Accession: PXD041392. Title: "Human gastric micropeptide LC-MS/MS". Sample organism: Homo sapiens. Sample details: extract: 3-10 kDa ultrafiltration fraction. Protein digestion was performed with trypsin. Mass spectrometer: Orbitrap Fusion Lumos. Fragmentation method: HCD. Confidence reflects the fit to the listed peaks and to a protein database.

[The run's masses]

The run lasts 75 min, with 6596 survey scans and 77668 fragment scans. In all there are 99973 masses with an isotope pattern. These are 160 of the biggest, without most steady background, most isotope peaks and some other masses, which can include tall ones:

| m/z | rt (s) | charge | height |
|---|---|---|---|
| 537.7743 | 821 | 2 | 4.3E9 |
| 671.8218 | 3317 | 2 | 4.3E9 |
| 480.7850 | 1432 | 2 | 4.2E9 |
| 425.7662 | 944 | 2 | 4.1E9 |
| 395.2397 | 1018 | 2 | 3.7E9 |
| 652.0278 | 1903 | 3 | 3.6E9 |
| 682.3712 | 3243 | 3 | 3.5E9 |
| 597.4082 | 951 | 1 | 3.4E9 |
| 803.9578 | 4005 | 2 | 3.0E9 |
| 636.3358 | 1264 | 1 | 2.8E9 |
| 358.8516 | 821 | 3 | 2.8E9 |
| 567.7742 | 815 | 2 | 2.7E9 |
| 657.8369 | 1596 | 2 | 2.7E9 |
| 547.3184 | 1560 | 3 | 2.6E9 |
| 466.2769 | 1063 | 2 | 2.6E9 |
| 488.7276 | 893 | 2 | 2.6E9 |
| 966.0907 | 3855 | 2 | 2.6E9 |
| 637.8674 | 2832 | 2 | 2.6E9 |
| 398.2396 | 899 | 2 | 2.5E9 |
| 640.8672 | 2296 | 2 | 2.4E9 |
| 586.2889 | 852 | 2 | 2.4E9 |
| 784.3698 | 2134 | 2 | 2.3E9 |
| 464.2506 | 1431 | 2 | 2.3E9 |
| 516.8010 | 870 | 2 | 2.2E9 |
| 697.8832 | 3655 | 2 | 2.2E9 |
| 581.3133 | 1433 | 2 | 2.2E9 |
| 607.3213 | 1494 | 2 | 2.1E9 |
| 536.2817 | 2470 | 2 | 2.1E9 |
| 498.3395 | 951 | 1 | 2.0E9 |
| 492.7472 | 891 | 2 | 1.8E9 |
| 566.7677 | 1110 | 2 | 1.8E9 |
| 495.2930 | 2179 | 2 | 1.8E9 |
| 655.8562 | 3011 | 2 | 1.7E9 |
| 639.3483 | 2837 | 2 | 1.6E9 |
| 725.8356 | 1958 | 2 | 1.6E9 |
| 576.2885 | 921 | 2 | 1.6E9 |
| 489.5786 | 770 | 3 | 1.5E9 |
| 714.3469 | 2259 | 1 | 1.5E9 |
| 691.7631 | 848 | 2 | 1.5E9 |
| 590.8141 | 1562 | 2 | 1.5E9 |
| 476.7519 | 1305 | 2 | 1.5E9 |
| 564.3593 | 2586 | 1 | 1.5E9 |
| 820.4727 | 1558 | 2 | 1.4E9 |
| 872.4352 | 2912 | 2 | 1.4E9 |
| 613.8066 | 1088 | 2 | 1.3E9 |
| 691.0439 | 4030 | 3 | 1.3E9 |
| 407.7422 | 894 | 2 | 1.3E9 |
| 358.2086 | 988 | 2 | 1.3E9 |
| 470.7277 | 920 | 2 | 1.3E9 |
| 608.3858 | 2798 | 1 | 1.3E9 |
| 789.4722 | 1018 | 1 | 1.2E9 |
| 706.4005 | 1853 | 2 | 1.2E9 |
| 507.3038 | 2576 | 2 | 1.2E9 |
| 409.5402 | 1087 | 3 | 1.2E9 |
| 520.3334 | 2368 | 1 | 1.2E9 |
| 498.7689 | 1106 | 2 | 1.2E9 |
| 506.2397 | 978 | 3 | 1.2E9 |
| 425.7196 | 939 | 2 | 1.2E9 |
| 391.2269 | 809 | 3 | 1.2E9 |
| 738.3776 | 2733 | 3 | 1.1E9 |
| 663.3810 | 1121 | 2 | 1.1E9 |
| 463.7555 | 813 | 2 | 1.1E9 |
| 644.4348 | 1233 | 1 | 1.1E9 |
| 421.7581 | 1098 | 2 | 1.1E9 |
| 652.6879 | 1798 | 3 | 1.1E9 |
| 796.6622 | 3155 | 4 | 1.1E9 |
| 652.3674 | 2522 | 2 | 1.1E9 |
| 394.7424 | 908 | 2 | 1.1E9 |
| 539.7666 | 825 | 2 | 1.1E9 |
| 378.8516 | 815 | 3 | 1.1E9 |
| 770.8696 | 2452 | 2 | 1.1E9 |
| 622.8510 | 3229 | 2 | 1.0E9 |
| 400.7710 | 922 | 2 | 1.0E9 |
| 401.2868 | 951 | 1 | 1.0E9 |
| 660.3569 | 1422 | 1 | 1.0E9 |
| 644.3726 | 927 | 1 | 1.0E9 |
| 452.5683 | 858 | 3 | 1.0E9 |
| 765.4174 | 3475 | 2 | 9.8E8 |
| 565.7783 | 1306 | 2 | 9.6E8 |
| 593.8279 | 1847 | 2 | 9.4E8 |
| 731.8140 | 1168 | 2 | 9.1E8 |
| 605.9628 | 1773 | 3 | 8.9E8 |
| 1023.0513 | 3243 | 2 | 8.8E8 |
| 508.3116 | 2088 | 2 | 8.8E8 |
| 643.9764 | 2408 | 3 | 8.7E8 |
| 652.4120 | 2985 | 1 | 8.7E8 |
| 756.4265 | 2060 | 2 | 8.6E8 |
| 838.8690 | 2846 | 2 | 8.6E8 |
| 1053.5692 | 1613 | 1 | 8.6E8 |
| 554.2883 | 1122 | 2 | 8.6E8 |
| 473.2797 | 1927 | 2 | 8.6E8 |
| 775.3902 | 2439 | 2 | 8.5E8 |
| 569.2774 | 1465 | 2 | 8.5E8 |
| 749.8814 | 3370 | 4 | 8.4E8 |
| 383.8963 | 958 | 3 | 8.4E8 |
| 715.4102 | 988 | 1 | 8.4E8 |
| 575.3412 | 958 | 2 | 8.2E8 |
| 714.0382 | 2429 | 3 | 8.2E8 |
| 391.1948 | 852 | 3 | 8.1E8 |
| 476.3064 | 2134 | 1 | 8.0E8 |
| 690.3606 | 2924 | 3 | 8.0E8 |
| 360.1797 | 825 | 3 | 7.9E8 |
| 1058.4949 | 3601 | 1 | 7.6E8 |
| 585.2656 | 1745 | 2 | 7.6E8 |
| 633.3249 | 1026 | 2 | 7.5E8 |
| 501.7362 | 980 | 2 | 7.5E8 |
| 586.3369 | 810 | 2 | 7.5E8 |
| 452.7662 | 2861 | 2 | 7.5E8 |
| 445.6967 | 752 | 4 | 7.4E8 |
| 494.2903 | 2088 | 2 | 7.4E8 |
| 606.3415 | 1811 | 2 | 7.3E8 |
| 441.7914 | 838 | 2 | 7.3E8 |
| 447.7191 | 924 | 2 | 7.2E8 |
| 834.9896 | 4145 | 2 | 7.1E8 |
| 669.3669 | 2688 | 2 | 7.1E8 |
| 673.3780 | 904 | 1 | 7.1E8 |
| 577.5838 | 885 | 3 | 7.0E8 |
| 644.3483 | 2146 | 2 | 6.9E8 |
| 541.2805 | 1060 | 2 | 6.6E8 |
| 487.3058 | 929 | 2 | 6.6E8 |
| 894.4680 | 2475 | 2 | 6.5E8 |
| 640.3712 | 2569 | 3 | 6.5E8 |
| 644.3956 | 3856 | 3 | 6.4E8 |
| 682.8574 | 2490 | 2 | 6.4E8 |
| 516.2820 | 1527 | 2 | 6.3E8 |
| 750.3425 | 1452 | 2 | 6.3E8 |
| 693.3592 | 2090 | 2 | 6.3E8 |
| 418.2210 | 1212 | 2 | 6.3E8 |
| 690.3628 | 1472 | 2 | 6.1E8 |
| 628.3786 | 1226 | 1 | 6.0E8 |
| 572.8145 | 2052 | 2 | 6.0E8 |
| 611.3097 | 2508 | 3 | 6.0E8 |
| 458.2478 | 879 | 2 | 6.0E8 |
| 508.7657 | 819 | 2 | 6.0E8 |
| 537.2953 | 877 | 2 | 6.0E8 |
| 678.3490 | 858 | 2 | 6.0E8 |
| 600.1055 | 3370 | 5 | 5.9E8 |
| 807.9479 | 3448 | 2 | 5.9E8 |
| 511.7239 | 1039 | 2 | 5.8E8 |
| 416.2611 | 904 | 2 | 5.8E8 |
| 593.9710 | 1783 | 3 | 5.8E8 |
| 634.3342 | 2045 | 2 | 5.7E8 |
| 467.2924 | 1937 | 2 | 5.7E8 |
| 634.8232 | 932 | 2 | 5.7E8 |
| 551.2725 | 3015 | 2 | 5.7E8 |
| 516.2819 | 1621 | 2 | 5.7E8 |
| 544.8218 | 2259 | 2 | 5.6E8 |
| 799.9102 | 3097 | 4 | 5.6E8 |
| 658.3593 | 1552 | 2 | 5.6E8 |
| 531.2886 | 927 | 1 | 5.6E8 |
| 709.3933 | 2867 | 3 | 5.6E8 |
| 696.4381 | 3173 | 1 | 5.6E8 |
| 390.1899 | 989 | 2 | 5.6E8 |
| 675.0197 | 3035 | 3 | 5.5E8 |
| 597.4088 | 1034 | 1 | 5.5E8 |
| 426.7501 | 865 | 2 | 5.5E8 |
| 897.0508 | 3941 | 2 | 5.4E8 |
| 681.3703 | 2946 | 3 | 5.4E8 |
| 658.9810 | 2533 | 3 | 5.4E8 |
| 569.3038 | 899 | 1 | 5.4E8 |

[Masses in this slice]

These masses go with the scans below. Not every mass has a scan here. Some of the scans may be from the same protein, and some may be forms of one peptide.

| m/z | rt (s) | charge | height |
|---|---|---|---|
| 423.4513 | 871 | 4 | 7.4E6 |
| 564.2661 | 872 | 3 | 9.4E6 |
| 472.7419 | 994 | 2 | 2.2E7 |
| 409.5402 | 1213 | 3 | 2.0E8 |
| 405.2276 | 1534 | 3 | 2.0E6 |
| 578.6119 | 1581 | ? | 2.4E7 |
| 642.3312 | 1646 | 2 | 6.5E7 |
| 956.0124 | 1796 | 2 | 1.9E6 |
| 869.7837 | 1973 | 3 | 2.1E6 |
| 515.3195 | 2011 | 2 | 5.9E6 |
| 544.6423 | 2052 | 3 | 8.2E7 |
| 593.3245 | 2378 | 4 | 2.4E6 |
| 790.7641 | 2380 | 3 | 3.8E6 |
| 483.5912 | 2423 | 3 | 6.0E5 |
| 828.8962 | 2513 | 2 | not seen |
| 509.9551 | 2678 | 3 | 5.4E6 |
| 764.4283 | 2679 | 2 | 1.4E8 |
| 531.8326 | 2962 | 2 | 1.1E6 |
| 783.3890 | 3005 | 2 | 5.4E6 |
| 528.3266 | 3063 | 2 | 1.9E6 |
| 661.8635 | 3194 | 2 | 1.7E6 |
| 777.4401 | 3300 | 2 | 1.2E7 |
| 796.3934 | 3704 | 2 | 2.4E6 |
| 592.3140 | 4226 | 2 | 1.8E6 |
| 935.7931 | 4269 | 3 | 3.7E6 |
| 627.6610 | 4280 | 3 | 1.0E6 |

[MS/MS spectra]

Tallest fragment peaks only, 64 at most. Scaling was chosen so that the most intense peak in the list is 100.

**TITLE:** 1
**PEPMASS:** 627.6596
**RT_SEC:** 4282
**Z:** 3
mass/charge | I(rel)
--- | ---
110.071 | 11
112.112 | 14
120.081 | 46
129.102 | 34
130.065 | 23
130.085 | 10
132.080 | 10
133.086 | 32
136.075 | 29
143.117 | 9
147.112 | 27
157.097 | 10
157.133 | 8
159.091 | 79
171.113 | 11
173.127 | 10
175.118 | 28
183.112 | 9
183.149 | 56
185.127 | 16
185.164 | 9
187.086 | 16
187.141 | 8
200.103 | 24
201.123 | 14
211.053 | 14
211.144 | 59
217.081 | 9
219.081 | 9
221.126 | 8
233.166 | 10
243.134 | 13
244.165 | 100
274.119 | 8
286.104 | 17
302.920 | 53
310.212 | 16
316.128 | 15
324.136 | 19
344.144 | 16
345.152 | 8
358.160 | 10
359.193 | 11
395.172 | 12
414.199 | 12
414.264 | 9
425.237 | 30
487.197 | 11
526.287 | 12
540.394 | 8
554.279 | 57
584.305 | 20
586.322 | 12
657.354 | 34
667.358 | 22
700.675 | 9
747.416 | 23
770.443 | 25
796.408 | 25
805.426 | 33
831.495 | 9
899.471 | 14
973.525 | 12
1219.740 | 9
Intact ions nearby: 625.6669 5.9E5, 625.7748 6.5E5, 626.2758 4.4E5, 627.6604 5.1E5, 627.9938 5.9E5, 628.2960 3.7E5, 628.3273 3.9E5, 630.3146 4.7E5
Fragment matches:
| m/z | ion |
|---|---|
| 147.11 | y1+ |
| 244.17 | y2+ |
| 359.19 | y3+ |
| 586.32 | y5+ |
| 657.35 | y6+ |
| 770.44 | y7+ |
| 899.47 | y8+ |
| 211.14 | b2+ |
| 310.21 | b3+ |
| 425.24 | b4+ |
| 554.28 | b5+ |
| 667.36 | b6+ |
| 796.41 | b7+ |
| 129.10 | y1-H2O+ |
| 130.09 | y1-NH3+ |
| 183.15 | a2+ |
| 526.29 | a5+ |
| 157.13 | int IA-CO |
| 185.13 | int IA |
| 200.10 | int AQ |
| 243.13 | int EL |
| 316.13 | int EW |
| 344.14 | int VDE |
| 358.16 | int DEL |
| 414.20 | int AQVD |
| 159.09 | W immonium |
Interpretation: [Delta:H(2)C(2)]-ALVDELEWEIAQVDPK, probability 0.90
Protein: Protein canopy homolog 2 (CNPY2, Q9Y2B0)

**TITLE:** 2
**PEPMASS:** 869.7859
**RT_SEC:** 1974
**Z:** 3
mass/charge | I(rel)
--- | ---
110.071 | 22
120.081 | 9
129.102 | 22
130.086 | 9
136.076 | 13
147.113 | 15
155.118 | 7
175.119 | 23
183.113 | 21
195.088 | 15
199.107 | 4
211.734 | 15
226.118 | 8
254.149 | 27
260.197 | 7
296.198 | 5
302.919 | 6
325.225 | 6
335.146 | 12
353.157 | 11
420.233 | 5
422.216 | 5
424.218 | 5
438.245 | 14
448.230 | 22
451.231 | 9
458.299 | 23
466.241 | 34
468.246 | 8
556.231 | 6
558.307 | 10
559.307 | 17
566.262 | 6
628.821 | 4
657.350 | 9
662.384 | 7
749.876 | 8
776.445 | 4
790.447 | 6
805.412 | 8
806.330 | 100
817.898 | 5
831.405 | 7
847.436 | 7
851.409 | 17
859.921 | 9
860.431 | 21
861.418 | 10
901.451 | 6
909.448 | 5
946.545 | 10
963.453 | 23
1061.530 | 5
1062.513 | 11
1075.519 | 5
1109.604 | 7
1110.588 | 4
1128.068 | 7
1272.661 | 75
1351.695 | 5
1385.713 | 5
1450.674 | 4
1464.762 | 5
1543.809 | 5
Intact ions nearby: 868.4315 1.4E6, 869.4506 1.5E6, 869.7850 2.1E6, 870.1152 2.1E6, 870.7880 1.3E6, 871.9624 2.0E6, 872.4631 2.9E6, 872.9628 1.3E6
Fragment matches:
| m/z | ion |
|---|---|
| 147.11 | y1+ |
| 260.20 | y2+ |
| 458.30 | y4+ |
| 662.38 | y6+ |
| 790.45 | y7+ |
| 946.55 | y9+ |
| 1109.60 | y10+ |
| 1351.70 | y13+ |
| 1464.76 | y14+ |
| 1128.07 | y21++ |
| 183.11 | b2+ |
| 254.15 | b3+ |
| 468.25 | b5+ |
| 628.82 | b12++ |
| 749.88 | b15++ |
| 831.41 | b16++ |
| 859.92 | b17++ |
| 909.45 | b18++ |
| 1075.52 | b21++ |
| 129.10 | y1-H2O+ |
| 130.09 | y1-NH3+ |
| 1061.53 | y20-H2O++ |
| 901.45 | b9-H2O+ |
| 451.23 | b9-H2O++ |
| 851.41 | b17-NH3++ |
| 155.12 | a2+ |
| 110.07 | H immonium |
| 120.08 | F immonium |
| 136.08 | Y immonium |
Interpretation: [Delta:H(2)C(2)]-VGAVDADKHHSLGGQYGVQGFPTIK, probability 0.75
Protein: Protein disulfide-isomerase A6 (PDIA6, Q15084), if the peptide is right

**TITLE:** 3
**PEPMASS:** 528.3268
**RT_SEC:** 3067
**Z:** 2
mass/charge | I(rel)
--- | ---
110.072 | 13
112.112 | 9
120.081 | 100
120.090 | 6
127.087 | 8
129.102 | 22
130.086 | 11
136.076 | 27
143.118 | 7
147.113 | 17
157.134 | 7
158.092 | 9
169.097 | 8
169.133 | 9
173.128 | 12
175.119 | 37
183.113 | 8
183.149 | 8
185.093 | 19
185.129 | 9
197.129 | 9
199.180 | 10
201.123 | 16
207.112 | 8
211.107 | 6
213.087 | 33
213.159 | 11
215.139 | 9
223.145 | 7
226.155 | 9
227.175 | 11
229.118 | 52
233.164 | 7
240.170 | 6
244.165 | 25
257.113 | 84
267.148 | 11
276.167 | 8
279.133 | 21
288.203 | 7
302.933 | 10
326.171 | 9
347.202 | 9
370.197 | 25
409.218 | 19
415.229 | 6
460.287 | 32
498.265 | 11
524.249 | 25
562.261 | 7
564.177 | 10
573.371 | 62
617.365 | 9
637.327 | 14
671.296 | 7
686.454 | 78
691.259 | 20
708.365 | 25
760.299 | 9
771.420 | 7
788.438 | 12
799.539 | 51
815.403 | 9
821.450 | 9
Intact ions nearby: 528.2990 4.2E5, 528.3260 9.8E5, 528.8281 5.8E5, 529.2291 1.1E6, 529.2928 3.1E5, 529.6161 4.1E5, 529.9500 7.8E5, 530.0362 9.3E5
Fragment matches:
| m/z | ion |
|---|---|
| 175.12 | y1+ |
| 276.17 | y2+ |
| 347.20 | y3+ |
| 460.29 | y4+ |
| 573.37 | y5+ |
| 686.45 | y6+ |
| 799.54 | y7+ |
| 257.11 | b2+ |
| 370.20 | b3+ |
| 158.09 | y1-NH3+ |
| 229.12 | a2+ |
Interpretation: [Delta:H(2)C(2)]-TEIIILATR, probability 0.75
Protein: Small ribosomal subunit protein uS3 (RPS3, P23396), if the peptide is right

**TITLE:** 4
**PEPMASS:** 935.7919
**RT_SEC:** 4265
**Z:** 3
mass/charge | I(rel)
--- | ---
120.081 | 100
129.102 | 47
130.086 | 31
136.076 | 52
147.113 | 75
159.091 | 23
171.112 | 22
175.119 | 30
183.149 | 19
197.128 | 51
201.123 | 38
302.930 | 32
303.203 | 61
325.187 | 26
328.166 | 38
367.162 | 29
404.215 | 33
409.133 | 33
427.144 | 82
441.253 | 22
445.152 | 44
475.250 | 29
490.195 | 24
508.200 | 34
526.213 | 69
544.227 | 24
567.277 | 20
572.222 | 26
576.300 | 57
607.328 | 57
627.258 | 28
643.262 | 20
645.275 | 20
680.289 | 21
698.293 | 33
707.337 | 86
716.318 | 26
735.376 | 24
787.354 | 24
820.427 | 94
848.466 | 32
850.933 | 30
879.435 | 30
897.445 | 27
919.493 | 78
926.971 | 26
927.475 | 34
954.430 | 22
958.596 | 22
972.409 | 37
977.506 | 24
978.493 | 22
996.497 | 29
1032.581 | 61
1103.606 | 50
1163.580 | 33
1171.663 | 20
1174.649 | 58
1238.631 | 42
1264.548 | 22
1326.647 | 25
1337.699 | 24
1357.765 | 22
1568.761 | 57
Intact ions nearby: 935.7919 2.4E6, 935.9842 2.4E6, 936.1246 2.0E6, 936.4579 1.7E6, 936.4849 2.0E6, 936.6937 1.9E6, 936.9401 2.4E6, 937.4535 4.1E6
Fragment matches:
| m/z | ion |
|---|---|
| 175.12 | y1+ |
| 607.33 | y5+ |
| 735.38 | y6+ |
| 848.47 | y7+ |
| 977.51 | y8+ |
| 1163.58 | y9+ |
| 1326.65 | y10+ |
| 508.20 | b5+ |
| 490.20 | b5-H2O+ |
| 120.08 | F immonium |
| 136.08 | Y immonium |
| 159.09 | W immonium |
Interpretation: [Acetyl]-ASYSGVSLFSNPVQYWEIQPSTFR, probability 0.35
Protein: Decorin (DCN, P07585), if the peptide is right

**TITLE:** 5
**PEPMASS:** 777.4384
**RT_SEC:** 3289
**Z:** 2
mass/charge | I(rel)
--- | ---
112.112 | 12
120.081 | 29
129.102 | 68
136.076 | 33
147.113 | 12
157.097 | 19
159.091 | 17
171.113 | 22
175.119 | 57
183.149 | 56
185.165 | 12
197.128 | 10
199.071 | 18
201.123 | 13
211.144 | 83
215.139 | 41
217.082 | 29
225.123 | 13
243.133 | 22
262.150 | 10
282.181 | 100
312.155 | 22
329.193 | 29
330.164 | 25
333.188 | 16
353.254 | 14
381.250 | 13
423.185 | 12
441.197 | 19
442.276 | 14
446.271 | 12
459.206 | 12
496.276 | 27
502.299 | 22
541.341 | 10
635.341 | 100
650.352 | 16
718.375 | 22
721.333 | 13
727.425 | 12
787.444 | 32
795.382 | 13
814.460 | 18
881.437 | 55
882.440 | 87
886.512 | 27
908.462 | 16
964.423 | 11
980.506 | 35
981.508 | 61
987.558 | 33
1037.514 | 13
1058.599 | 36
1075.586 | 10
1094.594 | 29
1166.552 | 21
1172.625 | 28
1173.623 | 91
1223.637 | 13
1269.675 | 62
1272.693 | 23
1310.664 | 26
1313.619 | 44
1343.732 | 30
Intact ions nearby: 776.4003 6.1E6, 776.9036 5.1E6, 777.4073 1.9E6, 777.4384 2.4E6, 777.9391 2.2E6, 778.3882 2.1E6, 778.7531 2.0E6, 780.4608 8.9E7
Fragment matches:
| m/z | ion |
|---|---|
| 175.12 | y1+ |
| 262.15 | y2+ |
| 333.19 | y3+ |
| 446.27 | y4+ |
| 787.44 | y7+ |
| 886.51 | y8+ |
| 987.56 | y9+ |
| 1058.60 | y10+ |
| 1173.62 | y11+ |
| 1272.69 | y12+ |
| 1343.73 | y13+ |
| 211.14 | b2+ |
| 282.18 | b3+ |
| 381.25 | b4+ |
| 496.28 | b5+ |
| 650.35 | b7-H2O+ |
| 112.11 | a1+ |
| 183.15 | a2+ |
| 353.25 | a4+ |
Interpretation: [Delta:H(2)C(2)]-LAAVDATVNQVLASR, probability 0.85
Protein: Protein disulfide-isomerase A6 (PDIA6, Q15084)

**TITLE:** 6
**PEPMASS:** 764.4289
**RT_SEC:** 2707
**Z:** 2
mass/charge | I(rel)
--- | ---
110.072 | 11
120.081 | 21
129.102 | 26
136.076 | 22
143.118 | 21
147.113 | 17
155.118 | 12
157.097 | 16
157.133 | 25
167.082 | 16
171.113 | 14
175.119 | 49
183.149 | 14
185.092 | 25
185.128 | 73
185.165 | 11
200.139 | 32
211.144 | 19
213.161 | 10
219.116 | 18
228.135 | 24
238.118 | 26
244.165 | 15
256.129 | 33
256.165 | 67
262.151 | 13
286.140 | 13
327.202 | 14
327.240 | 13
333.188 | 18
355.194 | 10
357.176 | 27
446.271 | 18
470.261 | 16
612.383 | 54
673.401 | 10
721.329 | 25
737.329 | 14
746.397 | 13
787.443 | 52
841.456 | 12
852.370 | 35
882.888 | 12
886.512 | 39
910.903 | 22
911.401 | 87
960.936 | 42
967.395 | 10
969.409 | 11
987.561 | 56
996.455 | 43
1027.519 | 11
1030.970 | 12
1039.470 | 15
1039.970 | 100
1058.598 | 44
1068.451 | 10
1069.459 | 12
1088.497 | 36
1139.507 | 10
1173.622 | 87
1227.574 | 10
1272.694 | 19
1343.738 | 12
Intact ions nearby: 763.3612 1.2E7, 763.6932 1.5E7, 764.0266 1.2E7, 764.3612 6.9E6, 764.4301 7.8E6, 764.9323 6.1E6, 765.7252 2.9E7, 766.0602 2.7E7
Relative to scan 5, this peptide measures about 26.02 Da lighter. Recurring here: scan 5's y4+, y7+, y8+, y9+, y10+, y11+, y12+ and y13+. Moved by the same mass: that scan's b2+ to 185.13, b3+ to 256.17, b5+ to 470.26.
Fragment matches:
| m/z | ion |
|---|---|
| 175.12 | y1+ |
| 262.15 | y2+ |
| 333.19 | y3+ |
| 446.27 | y4+ |
| 673.40 | y6+ |
| 787.44 | y7+ |
| 886.51 | y8+ |
| 987.56 | y9+ |
| 1058.60 | y10+ |
| 1173.62 | y11+ |
| 1272.69 | y12+ |
| 1343.74 | y13+ |
| 185.13 | b2+ |
| 256.17 | b3+ |
| 470.26 | b5+ |
| 157.13 | a2+ |
| 286.14 | int AVD |
| 357.18 | int AAVD |
Interpretation: LAAVDATVNQVLASR, probability 0.99
Protein: Protein disulfide-isomerase A6 (PDIA6, Q15084)

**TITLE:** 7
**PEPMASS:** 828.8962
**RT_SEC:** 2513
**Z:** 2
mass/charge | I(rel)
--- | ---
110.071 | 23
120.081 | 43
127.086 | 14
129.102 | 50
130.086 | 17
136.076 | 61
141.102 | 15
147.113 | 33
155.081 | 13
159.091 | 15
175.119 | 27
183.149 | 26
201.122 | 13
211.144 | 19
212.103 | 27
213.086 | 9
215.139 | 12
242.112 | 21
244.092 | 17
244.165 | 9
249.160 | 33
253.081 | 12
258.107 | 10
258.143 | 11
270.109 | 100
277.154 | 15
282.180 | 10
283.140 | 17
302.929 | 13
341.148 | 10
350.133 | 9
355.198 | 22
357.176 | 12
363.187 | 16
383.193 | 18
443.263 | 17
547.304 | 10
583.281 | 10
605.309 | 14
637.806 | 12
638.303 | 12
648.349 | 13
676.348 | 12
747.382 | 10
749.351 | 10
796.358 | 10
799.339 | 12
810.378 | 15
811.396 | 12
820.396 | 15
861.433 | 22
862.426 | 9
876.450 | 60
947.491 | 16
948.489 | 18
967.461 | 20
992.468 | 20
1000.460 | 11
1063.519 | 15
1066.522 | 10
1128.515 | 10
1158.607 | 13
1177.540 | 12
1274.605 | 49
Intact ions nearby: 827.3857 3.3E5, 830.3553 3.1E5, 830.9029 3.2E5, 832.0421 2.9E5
Fragment matches:
| m/z | ion |
|---|---|
| 147.11 | y1+ |
| 363.19 | y3+ |
| 605.31 | y5+ |
| 676.35 | y6+ |
| 747.38 | y7+ |
| 861.43 | y8+ |
| 992.47 | y9+ |
| 1063.52 | y10+ |
| 1177.54 | y11+ |
| 1274.61 | y12+ |
| 637.81 | y12++ |
| 155.08 | b1+ |
| 270.11 | b2+ |
| 383.19 | b3+ |
| 796.36 | b7+ |
| 129.10 | y1-H2O+ |
| 130.09 | y1-NH3+ |
| 253.08 | b2-NH3+ |
| 127.09 | a1+ |
| 242.11 | a2+ |
| 355.20 | a3+ |
| 820.40 | parent-NH3++ |
| 283.14 | int PNA |
| 638.30 | y12++ isotope |
Interpretation: [Delta:H(2)C(2)]-QDLPNAMNAAEITDK, probability 0.90
Protein: ADP-ribosylation factor 1 (ARF1, P84077) (or a close relative)

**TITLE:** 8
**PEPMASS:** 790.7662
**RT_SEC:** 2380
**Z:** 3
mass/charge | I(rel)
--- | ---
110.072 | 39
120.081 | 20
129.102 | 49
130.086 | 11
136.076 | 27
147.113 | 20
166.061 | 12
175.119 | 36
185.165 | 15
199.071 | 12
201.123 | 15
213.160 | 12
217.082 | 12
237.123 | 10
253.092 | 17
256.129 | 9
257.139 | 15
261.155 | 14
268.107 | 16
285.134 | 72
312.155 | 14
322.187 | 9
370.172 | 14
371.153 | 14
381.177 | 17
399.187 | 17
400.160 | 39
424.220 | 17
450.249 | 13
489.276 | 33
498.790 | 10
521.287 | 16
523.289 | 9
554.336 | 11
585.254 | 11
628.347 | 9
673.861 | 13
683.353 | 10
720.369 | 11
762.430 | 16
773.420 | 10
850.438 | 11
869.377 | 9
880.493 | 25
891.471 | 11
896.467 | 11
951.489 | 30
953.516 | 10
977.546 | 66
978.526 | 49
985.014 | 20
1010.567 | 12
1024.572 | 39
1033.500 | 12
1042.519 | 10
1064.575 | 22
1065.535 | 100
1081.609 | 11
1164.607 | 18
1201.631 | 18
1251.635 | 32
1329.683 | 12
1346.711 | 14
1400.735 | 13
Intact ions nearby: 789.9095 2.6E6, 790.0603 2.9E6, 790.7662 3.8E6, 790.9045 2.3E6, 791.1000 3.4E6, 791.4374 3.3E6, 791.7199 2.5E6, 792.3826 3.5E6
Fragment matches:
| m/z | ion |
|---|---|
| 147.11 | y1+ |
| 261.16 | y2+ |
| 424.22 | y3+ |
| 523.29 | y4+ |
| 880.49 | y7+ |
| 977.55 | y8+ |
| 489.28 | y8++ |
| 1346.71 | y12+ |
| 673.86 | y12++ |
| 1024.57 | b9+ |
| 129.10 | y1-H2O+ |
| 130.09 | y1-NH3+ |
| 1329.68 | y12-NH3+ |
| 256.13 | int PGT |
| 370.17 | int PGTN |
| 554.34 | int PPFLV |
| 120.08 | F immonium |
| 136.08 | Y immonium |
Interpretation: KPEELKDLAPGTNPPFLVYNK, probability 0.90
Protein: Chloride intracellular channel protein 2 (CLIC2, O15247)
Another precursor seems to contribute: FHDPDSAVVAQHLTNTVFVDR [z=3] - y1+ 175.12, b2+ 285.13, b3+ 400.16, y7+ 850.44, b8+ 869.38, y8+ 951.49, y9+ 1064.58, y10+ 1201.63, y12+ 1400.74

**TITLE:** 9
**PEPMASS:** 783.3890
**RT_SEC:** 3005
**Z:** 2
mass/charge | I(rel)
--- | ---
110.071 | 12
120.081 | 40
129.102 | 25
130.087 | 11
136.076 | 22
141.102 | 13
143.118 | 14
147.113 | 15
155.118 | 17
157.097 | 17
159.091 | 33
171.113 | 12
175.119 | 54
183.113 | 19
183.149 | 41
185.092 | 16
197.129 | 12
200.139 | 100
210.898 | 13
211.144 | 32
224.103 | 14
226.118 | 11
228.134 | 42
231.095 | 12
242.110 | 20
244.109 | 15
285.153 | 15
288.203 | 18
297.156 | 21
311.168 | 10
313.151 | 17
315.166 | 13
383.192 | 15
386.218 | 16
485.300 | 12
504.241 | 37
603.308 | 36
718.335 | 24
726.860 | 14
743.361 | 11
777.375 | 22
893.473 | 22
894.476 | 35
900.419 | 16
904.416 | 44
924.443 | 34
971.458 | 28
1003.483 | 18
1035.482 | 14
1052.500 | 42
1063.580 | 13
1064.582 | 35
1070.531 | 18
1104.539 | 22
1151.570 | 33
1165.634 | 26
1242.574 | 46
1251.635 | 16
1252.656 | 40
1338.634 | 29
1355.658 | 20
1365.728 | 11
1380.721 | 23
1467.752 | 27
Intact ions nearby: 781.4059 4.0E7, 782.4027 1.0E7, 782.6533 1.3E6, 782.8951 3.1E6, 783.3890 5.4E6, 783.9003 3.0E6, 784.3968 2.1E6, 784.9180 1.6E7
Fragment matches:
| m/z | ion |
|---|---|
| 147.11 | y1+ |
| 504.24 | y5+ |
| 603.31 | y6+ |
| 718.34 | y7+ |
| 904.42 | y8+ |
| 1003.48 | y9+ |
| 1104.54 | y10+ |
| 1338.63 | y12+ |
| 228.13 | b2+ |
| 315.17 | b3+ |
| 129.10 | y1-H2O+ |
| 130.09 | y1-NH3+ |
| 297.16 | b3-H2O+ |
| 200.14 | a2+ |
| 120.08 | F immonium |
| 159.09 | W immonium |
Interpretation: NISFTVWDVGGQDK, probability 0.99
Protein: ADP-ribosylation factor 1 (ARF1, P84077) (or a close relative)
Another precursor seems to contribute: LPIGDVATQYFADR [z=2] - y1+ 175.12, b2+ 211.14, y7+ 900.42, y8+ 971.46, y9+ 1070.53, y11+ 1242.57, y12+ 1355.66

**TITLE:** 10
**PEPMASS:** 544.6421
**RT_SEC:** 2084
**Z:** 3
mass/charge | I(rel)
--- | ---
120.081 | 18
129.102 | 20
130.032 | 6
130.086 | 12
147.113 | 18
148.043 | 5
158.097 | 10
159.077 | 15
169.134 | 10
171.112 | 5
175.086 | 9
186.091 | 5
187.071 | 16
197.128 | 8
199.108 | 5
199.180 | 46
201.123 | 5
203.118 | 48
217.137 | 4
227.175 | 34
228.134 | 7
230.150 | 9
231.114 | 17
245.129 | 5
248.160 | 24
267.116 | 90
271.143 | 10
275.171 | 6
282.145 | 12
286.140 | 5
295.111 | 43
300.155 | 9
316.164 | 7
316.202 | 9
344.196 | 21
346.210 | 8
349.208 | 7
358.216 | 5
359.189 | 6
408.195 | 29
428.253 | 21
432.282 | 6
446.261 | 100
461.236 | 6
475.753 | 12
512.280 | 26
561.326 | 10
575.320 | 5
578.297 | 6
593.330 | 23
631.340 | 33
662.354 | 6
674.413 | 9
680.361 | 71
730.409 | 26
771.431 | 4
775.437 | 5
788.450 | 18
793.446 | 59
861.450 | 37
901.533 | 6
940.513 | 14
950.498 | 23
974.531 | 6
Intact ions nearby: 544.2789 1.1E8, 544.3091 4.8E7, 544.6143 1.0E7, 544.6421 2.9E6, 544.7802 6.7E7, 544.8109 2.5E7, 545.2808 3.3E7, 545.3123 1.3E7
Fragment matches:
| m/z | ion |
|---|---|
| 147.11 | y1+ |
| 275.17 | y3+ |
| 346.21 | y4+ |
| 461.24 | y5+ |
| 631.34 | y7+ |
| 730.41 | y8+ |
| 861.45 | y9+ |
| 974.53 | y10+ |
| 129.10 | y1-H2O+ |
| 130.09 | y1-NH3+ |
| 186.09 | b3-H2O++ |
| 230.15 | a2+ |
Interpretation: KEMRILMVGLDAAGK, probability 0.85; KQMRILMVGLDAAGK via the M+1 peak, probability 0.05
Protein: ADP-ribosylation factor 1 (ARF1, P84077) (or a close relative)
Another precursor seems to contribute: M[Oxidation]FLSFPTTK [z=2] - y2+ 248.16, b2+ 295.11, y3+ 349.21, b3+ 408.20, y4+ 446.26, y5+ 593.33, y6+ 680.36, y7+ 793.45, y8+ 940.51

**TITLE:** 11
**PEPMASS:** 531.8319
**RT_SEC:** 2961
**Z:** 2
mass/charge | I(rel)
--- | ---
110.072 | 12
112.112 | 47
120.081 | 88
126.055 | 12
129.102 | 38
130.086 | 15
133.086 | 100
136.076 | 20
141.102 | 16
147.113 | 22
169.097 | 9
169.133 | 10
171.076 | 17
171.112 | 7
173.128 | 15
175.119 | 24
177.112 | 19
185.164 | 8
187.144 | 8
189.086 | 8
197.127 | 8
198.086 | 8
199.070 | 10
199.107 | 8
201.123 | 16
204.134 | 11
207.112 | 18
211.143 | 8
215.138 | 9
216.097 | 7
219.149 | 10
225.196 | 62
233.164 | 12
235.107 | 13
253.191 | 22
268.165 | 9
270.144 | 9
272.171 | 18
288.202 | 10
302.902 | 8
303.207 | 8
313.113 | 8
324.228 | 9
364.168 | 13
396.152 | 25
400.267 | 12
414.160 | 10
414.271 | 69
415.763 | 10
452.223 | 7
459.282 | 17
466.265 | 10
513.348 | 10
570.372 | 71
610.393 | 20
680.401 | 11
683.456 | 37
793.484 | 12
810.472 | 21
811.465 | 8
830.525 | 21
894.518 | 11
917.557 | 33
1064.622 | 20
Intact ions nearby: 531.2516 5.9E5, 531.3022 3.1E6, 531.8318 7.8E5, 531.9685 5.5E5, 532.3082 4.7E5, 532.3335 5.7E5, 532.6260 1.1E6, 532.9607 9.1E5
Fragment matches:
| m/z | ion |
|---|---|
| 147.11 | y1+ |
| 414.27 | y4+ |
| 610.39 | y6+ |
| 810.47 | y8+ |
| 253.19 | b2+ |
| 324.23 | b3+ |
| 129.10 | y1-H2O+ |
| 130.09 | y1-NH3+ |
| 112.11 | a1+ |
| 225.20 | a2+ |
| 268.17 | int PGI |
Interpretation: [Delta:H(2)C(2)]-LLAEPVPGIK, probability 0.85
Protein: Ubiquitin-conjugating enzyme E2 N (UBE2N, P61088) (or a close relative)

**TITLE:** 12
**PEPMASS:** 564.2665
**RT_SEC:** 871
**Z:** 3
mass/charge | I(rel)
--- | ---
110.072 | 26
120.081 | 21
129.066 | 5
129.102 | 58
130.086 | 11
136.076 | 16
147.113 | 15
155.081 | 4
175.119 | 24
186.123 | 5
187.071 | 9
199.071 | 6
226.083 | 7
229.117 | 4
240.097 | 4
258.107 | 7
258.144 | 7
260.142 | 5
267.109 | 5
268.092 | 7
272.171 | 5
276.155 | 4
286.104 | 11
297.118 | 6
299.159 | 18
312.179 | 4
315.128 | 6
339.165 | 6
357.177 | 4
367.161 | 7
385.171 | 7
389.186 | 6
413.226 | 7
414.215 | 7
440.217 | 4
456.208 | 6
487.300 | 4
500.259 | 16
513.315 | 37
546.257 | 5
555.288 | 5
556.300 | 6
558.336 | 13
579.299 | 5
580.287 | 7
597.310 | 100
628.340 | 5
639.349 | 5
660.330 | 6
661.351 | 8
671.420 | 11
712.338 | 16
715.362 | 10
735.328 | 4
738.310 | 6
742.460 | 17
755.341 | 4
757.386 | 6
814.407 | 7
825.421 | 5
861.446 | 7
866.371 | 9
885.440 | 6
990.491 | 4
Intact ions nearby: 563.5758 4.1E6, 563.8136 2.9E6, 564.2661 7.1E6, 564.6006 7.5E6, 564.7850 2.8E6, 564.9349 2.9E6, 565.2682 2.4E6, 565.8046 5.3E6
Fragment matches:
| m/z | ion |
|---|---|
| 175.12 | y1+ |
| 312.18 | y2+ |
| 413.23 | y3+ |
| 500.26 | y4+ |
| 597.31 | y5+ |
| 299.16 | y5++ |
| 712.34 | y6+ |
| 825.42 | y7+ |
| 260.14 | b2+ |
| 389.19 | b3+ |
| 738.31 | b6+ |
| 866.37 | b7+ |
| 579.30 | y5-H2O+ |
| 580.29 | y5-NH3+ |
| 297.12 | int GEQ-H2O |
| 315.13 | int GEQ |
| 357.18 | int QID |
| 110.07 | H immonium |
| 136.08 | Y immonium |
Interpretation: MKEYGEQIDPSTHR, probability 0.99
Protein: Protein canopy homolog 2 (CNPY2, Q9Y2B0)

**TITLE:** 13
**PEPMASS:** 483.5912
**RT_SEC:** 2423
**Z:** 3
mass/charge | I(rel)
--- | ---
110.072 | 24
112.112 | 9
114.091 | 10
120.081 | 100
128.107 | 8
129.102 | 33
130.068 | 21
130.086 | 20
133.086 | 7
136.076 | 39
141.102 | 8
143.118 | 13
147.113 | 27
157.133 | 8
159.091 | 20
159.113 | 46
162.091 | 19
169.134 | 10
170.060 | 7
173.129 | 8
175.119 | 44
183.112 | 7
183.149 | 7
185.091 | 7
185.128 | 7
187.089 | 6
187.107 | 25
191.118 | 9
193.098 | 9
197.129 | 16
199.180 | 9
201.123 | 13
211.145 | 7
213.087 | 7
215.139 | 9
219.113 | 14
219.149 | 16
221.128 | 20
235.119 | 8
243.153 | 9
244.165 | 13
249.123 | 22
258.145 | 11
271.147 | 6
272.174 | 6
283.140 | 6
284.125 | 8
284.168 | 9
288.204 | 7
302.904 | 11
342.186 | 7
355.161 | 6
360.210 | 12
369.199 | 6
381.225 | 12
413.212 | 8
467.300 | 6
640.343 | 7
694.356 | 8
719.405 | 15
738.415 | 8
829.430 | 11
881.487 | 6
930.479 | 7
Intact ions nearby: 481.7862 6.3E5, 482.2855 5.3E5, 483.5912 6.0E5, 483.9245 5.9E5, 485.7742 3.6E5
Fragment matches:
| m/z | ion |
|---|---|
| 147.11 | y1+ |
| 413.21 | y3+ |
| 640.34 | y5+ |
| 881.49 | y8+ |
| 271.15 | b2+ |
| 342.19 | b3+ |
| 129.10 | y1-H2O+ |
| 130.09 | y1-NH3+ |
| 258.15 | y2-H2O+ |
| 130.07 | a1+ |
| 243.15 | a2+ |
| 110.07 | H immonium |
Interpretation: [Delta:H(2)C(2)]-MLAPEGALNIHEK, probability 0.70
Protein: Phosphatidylinositol transfer protein alpha isoform (PITPNA, Q00169), if the peptide is right

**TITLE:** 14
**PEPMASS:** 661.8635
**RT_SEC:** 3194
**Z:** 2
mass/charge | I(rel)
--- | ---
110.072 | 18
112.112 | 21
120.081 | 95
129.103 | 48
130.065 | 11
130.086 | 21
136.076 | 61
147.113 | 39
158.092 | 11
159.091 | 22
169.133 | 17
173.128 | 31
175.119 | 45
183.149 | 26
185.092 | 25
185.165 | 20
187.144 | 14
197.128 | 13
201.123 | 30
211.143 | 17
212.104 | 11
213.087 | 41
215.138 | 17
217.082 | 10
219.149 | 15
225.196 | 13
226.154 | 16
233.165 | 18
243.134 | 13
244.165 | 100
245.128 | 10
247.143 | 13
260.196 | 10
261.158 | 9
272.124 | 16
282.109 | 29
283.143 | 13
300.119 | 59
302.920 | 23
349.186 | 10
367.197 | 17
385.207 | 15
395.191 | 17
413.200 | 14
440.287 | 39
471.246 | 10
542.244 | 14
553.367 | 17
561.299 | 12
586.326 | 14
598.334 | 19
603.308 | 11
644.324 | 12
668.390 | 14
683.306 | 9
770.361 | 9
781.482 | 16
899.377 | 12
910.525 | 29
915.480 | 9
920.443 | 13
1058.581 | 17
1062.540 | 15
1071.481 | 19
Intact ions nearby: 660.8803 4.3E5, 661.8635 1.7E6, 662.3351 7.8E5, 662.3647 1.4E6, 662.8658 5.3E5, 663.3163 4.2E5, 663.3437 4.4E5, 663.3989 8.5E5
Fragment matches:
| m/z | ion |
|---|---|
| 147.11 | y1+ |
| 244.17 | y2+ |
| 440.29 | y4+ |
| 553.37 | y5+ |
| 668.39 | y6+ |
| 781.48 | y7+ |
| 910.53 | y8+ |
| 213.09 | b2+ |
| 300.12 | b3+ |
| 413.20 | b4+ |
| 542.24 | b5+ |
| 770.36 | b7+ |
| 129.10 | y1-H2O+ |
| 130.09 | y1-NH3+ |
| 226.15 | y2-H2O+ |
| 282.11 | b3-H2O+ |
| 395.19 | b4-H2O+ |
| 185.09 | a2+ |
| 272.12 | a3+ |
| 385.21 | a4+ |
| 471.25 | int IEID |
Interpretation: [Delta:H(2)C(2)]-EGSIEIDIPVPK, probability 0.90
Protein: Methylcrotonoyl-CoA carboxylase subunit alpha, mitochondrial (MCCC1, Q96RQ3)

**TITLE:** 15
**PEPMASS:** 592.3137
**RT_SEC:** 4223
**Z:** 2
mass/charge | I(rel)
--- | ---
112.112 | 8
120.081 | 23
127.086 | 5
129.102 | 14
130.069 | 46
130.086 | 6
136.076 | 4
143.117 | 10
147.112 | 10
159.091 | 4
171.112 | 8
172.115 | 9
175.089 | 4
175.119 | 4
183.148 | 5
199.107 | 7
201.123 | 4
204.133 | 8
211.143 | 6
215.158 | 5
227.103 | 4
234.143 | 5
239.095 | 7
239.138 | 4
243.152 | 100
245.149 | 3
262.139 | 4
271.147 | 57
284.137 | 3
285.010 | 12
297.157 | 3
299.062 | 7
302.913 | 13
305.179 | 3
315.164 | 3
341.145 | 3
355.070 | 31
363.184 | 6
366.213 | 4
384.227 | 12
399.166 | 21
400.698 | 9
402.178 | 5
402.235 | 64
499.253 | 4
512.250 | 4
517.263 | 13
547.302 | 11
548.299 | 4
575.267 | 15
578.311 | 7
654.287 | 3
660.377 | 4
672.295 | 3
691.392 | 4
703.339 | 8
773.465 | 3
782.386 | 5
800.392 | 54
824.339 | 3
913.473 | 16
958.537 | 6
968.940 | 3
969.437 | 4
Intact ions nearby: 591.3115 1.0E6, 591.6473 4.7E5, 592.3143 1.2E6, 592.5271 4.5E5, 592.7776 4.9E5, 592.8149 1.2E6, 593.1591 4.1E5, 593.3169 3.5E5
Fragment matches:
| m/z | ion |
|---|---|
| 147.11 | y1+ |
| 204.13 | y2+ |
| 305.18 | y3+ |
| 402.24 | y4+ |
| 517.26 | y5+ |
| 703.34 | y6+ |
| 800.39 | y7+ |
| 400.70 | y7++ |
| 913.47 | y8+ |
| 271.15 | b2+ |
| 384.23 | b3+ |
| 782.39 | b6+ |
| 129.10 | y1-H2O+ |
| 130.09 | y1-NH3+ |
| 499.25 | y5-H2O+ |
| 112.11 | a1+ |
| 243.15 | a2+ |
| 171.11 | int PT-CO |
| 183.15 | int LP-CO |
| 199.11 | int PT |
| 211.14 | int LP |
| 284.14 | int PW |
| 399.17 | int PWD |
| 512.25 | int LPWD |
| 654.29 | int PWDPTG |
| 159.09 | W immonium |
Interpretation: [Delta:H(2)C(2)]-IMLPWDPTGK, probability 0.85
Protein: Small ribosomal subunit protein uS3 (RPS3, P23396)

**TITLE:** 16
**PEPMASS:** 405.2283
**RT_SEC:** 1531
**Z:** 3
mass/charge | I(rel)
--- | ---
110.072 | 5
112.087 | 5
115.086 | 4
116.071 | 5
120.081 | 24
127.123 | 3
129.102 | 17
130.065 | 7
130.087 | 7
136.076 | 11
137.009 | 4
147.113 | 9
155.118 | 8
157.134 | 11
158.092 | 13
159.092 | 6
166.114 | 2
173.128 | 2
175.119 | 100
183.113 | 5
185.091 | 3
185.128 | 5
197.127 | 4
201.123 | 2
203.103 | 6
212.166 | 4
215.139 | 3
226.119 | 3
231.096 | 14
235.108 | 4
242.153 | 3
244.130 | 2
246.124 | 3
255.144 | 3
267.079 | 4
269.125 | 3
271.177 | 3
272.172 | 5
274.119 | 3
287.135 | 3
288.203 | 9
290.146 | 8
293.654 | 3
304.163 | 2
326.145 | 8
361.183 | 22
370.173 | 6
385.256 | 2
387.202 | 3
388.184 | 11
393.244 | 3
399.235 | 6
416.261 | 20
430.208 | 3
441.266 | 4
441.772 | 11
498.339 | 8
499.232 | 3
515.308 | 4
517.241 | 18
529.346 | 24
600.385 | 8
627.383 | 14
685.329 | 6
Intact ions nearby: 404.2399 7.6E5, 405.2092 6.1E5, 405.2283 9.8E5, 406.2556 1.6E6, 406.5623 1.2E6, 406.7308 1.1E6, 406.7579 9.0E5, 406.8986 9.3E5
Fragment matches:
| m/z | ion |
|---|---|
| 175.12 | y1+ |
| 288.20 | y2+ |
| 416.26 | y3+ |
| 529.35 | y4+ |
| 600.39 | y5+ |
| 244.13 | b2+ |
| 430.21 | b3+ |
| 517.24 | b4+ |
| 685.33 | b6+ |
| 158.09 | y1-NH3+ |
| 271.18 | y2-NH3+ |
| 399.24 | y3-NH3+ |
| 226.12 | b2-H2O+ |
| 499.23 | b4-H2O+ |
| 157.13 | int AL-CO |
| 185.09 | int SP |
| 185.13 | int AL |
| 246.12 | int WS-CO |
| 274.12 | int WS |
| 112.09 | R-NH3 immonium |
| 159.09 | W immonium |
Interpretation: DKWSPALQIR, probability 0.98
Protein: Ubiquitin-conjugating enzyme E2 N (UBE2N, P61088) (or a close relative)

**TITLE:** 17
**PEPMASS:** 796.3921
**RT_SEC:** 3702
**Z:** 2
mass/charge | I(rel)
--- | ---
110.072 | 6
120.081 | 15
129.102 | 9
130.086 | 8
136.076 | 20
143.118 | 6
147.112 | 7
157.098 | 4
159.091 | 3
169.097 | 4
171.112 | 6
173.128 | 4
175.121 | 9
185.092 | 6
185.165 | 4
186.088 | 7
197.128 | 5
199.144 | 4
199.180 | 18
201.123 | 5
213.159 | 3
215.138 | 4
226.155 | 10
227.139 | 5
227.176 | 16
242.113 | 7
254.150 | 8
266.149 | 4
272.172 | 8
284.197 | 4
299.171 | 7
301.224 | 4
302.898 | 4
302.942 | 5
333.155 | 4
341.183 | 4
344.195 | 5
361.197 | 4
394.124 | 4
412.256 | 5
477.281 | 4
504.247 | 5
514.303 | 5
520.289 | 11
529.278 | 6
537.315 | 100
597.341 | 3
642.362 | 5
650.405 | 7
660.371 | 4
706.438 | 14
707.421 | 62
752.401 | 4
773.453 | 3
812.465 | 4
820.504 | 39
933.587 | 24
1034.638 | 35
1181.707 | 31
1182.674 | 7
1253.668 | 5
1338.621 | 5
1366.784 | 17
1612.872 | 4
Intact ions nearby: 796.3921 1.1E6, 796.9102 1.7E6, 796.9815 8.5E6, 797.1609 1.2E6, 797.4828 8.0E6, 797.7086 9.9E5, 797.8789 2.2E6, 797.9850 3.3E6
Fragment matches: none
Interpretation: no peptide assigned

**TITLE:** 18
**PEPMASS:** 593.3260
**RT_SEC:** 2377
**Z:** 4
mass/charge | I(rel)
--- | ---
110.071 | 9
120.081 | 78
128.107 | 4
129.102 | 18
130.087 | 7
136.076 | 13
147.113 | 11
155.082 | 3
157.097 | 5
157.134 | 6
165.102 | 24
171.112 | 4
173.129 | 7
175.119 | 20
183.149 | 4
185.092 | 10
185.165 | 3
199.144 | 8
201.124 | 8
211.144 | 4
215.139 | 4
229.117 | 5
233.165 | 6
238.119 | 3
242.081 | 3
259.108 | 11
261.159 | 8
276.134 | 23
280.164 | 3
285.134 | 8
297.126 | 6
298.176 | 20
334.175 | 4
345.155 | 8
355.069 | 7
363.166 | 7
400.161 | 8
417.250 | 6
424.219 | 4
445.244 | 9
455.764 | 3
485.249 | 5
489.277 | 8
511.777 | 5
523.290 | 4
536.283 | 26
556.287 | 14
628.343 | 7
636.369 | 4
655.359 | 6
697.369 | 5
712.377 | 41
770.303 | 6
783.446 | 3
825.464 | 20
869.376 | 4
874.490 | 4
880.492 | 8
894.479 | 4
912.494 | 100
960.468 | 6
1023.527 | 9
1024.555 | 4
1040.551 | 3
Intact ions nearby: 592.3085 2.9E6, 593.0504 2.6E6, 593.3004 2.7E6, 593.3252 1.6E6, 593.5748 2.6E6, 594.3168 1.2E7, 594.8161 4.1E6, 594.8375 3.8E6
The same neutral mass as scan 8, at another charge and at about the same time. The peaks in common include that scan's b9+, y1+, y2+, y3+, y4+, y7+ and y8++.
Fragment matches:
| m/z | ion |
|---|---|
| 147.11 | y1+ |
| 261.16 | y2+ |
| 424.22 | y3+ |
| 523.29 | y4+ |
| 636.37 | y5+ |
| 783.45 | y6+ |
| 880.49 | y7+ |
| 489.28 | y8++ |
| 1024.56 | b9+ |
| 697.37 | b13++ |
| 129.10 | y1-H2O+ |
| 130.09 | y1-NH3+ |
| 120.08 | F immonium |
| 136.08 | Y immonium |
Interpretation: KPEELKDLAPGTNPPFLVYNK, probability 0.90
Protein: Chloride intracellular channel protein 2 (CLIC2, O15247)

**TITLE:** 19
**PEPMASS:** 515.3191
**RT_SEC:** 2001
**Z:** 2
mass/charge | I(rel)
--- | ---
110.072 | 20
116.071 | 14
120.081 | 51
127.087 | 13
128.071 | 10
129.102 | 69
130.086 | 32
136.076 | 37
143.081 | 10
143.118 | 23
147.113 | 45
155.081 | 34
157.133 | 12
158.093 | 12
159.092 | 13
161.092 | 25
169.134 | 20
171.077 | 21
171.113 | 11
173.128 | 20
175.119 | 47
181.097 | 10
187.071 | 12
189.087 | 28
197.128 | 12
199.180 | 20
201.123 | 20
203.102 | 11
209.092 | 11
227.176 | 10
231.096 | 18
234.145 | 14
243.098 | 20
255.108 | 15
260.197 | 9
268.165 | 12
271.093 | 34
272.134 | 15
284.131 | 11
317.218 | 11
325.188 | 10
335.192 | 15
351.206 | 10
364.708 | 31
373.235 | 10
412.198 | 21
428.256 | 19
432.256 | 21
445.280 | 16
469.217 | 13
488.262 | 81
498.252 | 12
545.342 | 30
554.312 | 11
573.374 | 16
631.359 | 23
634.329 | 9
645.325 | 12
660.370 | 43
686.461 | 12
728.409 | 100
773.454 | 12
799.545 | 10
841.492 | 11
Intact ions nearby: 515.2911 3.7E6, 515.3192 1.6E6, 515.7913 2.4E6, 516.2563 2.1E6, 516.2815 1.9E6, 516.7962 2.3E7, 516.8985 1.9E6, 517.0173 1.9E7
Fragment matches:
| m/z | ion |
|---|---|
| 175.12 | y1+ |
| 573.37 | y5+ |
| 686.46 | y6+ |
| 799.55 | y7+ |
| 231.10 | b2+ |
| 158.09 | y1-NH3+ |
| 203.10 | a2+ |
Interpretation: TEIIILATR, probability 0.90
Protein: Small ribosomal subunit protein uS3 (RPS3, P23396)
Another precursor seems to contribute: EGALDLSGLR [z=2] - b2+ 187.07, y4+ 432.26, y5+ 545.34, y6+ 660.37, y7+ 773.45

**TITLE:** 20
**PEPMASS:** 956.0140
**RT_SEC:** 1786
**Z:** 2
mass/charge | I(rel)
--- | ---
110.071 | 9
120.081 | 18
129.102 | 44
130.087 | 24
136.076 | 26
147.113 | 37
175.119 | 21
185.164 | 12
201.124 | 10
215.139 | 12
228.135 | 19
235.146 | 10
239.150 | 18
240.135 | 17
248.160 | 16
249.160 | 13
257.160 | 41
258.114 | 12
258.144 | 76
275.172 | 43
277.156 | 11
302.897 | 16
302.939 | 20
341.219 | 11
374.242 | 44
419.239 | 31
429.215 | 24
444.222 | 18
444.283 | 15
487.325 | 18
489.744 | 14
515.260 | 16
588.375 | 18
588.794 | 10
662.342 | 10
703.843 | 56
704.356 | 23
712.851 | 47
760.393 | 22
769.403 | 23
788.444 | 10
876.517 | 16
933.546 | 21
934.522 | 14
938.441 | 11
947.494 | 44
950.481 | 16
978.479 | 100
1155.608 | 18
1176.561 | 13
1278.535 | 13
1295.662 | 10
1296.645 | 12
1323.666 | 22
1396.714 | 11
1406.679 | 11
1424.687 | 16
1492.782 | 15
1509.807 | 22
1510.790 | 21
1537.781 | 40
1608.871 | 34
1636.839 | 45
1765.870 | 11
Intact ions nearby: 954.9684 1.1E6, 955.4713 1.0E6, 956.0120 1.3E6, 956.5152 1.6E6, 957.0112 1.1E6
Fragment matches:
| m/z | ion |
|---|---|
| 147.11 | y1+ |
| 275.17 | y2+ |
| 374.24 | y3+ |
| 487.33 | y4+ |
| 588.38 | y5+ |
| 933.55 | y8+ |
| 1492.78 | y14+ |
| 419.24 | b3+ |
| 978.48 | b9+ |
| 489.74 | b9++ |
| 1176.56 | b11+ |
| 588.79 | b11++ |
| 1323.67 | b12+ |
| 1424.69 | b13+ |
| 712.85 | b13++ |
| 1537.78 | b14+ |
| 769.40 | b14++ |
| 1636.84 | b15+ |
| 129.10 | y1-H2O+ |
| 130.09 | y1-NH3+ |
| 257.16 | y2-H2O+ |
| 258.14 | y2-NH3+ |
| 1406.68 | b13-H2O+ |
| 703.84 | b13-H2O++ |
| 760.39 | b14-H2O++ |
| 235.15 | a2+ |
| 950.48 | a9+ |
| 1295.66 | a12+ |
| 947.49 | parent-NH3++ |
| 215.14 | int TL |
| 228.14 | int VQ |
| 341.22 | int LVQ |
| 120.08 | F immonium |
| 136.08 | Y immonium |
Interpretation: YVRPGGGYQPTFTLVQK, probability 0.99
Protein: Glutathione peroxidase 2 (GPX2, P18283)

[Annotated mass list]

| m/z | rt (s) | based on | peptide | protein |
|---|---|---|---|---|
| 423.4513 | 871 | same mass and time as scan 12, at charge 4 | MKEYGEQIDPSTHR | CNPY2 |
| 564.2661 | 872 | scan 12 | MKEYGEQIDPSTHR | CNPY2 |
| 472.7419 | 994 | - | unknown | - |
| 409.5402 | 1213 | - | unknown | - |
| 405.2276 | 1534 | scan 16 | DKWSPALQIR | UBE2N (or a close relative) |
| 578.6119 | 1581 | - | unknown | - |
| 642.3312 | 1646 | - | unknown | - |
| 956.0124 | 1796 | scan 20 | YVRPGGGYQPTFTLVQK | GPX2 |
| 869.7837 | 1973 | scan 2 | [Delta:H(2)C(2)]-VGAVDADKHHSLGGQYGVQGFPTIK (uncertain) | PDIA6, if the peptide is right |
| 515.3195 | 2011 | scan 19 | TEIIILATR | RPS3 |
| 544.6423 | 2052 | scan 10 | KEMRILMVGLDAAGK | ARF1 (or a close relative) |
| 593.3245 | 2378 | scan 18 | KPEELKDLAPGTNPPFLVYNK | CLIC2 |
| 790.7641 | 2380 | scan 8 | KPEELKDLAPGTNPPFLVYNK | CLIC2 |
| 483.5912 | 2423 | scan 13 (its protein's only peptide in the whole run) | [Delta:H(2)C(2)]-MLAPEGALNIHEK (uncertain) | PITPNA, if the peptide is right (rests on one peptide) |
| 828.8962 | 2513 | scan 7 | [Delta:H(2)C(2)]-QDLPNAMNAAEITDK | ARF1 (or a close relative) |
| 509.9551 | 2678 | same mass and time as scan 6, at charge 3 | LAAVDATVNQVLASR | PDIA6 |
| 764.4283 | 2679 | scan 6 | LAAVDATVNQVLASR | PDIA6 |
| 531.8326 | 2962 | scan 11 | [Delta:H(2)C(2)]-LLAEPVPGIK | UBE2N (or a close relative) |
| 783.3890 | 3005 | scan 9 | NISFTVWDVGGQDK | ARF1 (or a close relative) |
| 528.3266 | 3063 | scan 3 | [Delta:H(2)C(2)]-TEIIILATR (uncertain) | RPS3, if the peptide is right |
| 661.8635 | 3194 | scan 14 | [Delta:H(2)C(2)]-EGSIEIDIPVPK | MCCC1 |
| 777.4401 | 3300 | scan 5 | [Delta:H(2)C(2)]-LAAVDATVNQVLASR | PDIA6 |
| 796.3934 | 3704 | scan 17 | unknown | - |
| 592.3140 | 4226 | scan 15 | [Delta:H(2)C(2)]-IMLPWDPTGK | RPS3 |
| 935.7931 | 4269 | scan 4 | [Acetyl]-ASYSGVSLFSNPVQYWEIQPSTFR (only a guess) | DCN, if the peptide is right |
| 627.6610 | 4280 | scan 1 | [Delta:H(2)C(2)]-ALVDELEWEIAQVDPK | CNPY2 |

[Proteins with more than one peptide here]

- Scans 1 and 12: 2 peptides of Protein canopy homolog 2 (CNPY2, Q9Y2B0). These scans cover residues 33-48 and 89-102 of its 182 residues.
- Scans 7, 9 and 10: 3 peptides of ADP-ribosylation factor 1 (ARF1, P84077). These scans cover residues 16-30, 60-73 and 128-142 of its 181 residues. Each could also come from a close relative.
- Scans 11 and 16: 2 peptides of Ubiquitin-conjugating enzyme E2 N (UBE2N, P61088). These scans cover residues 15-24 and 93-102 of its 152 residues. Each could also come from a close relative.
- Scans 15 and 19: 2 peptides of Small ribosomal subunit protein uS3 (RPS3, P23396). These scans cover residues 46-54 and 188-197 of its 243 residues. Scan 3 may belong here too.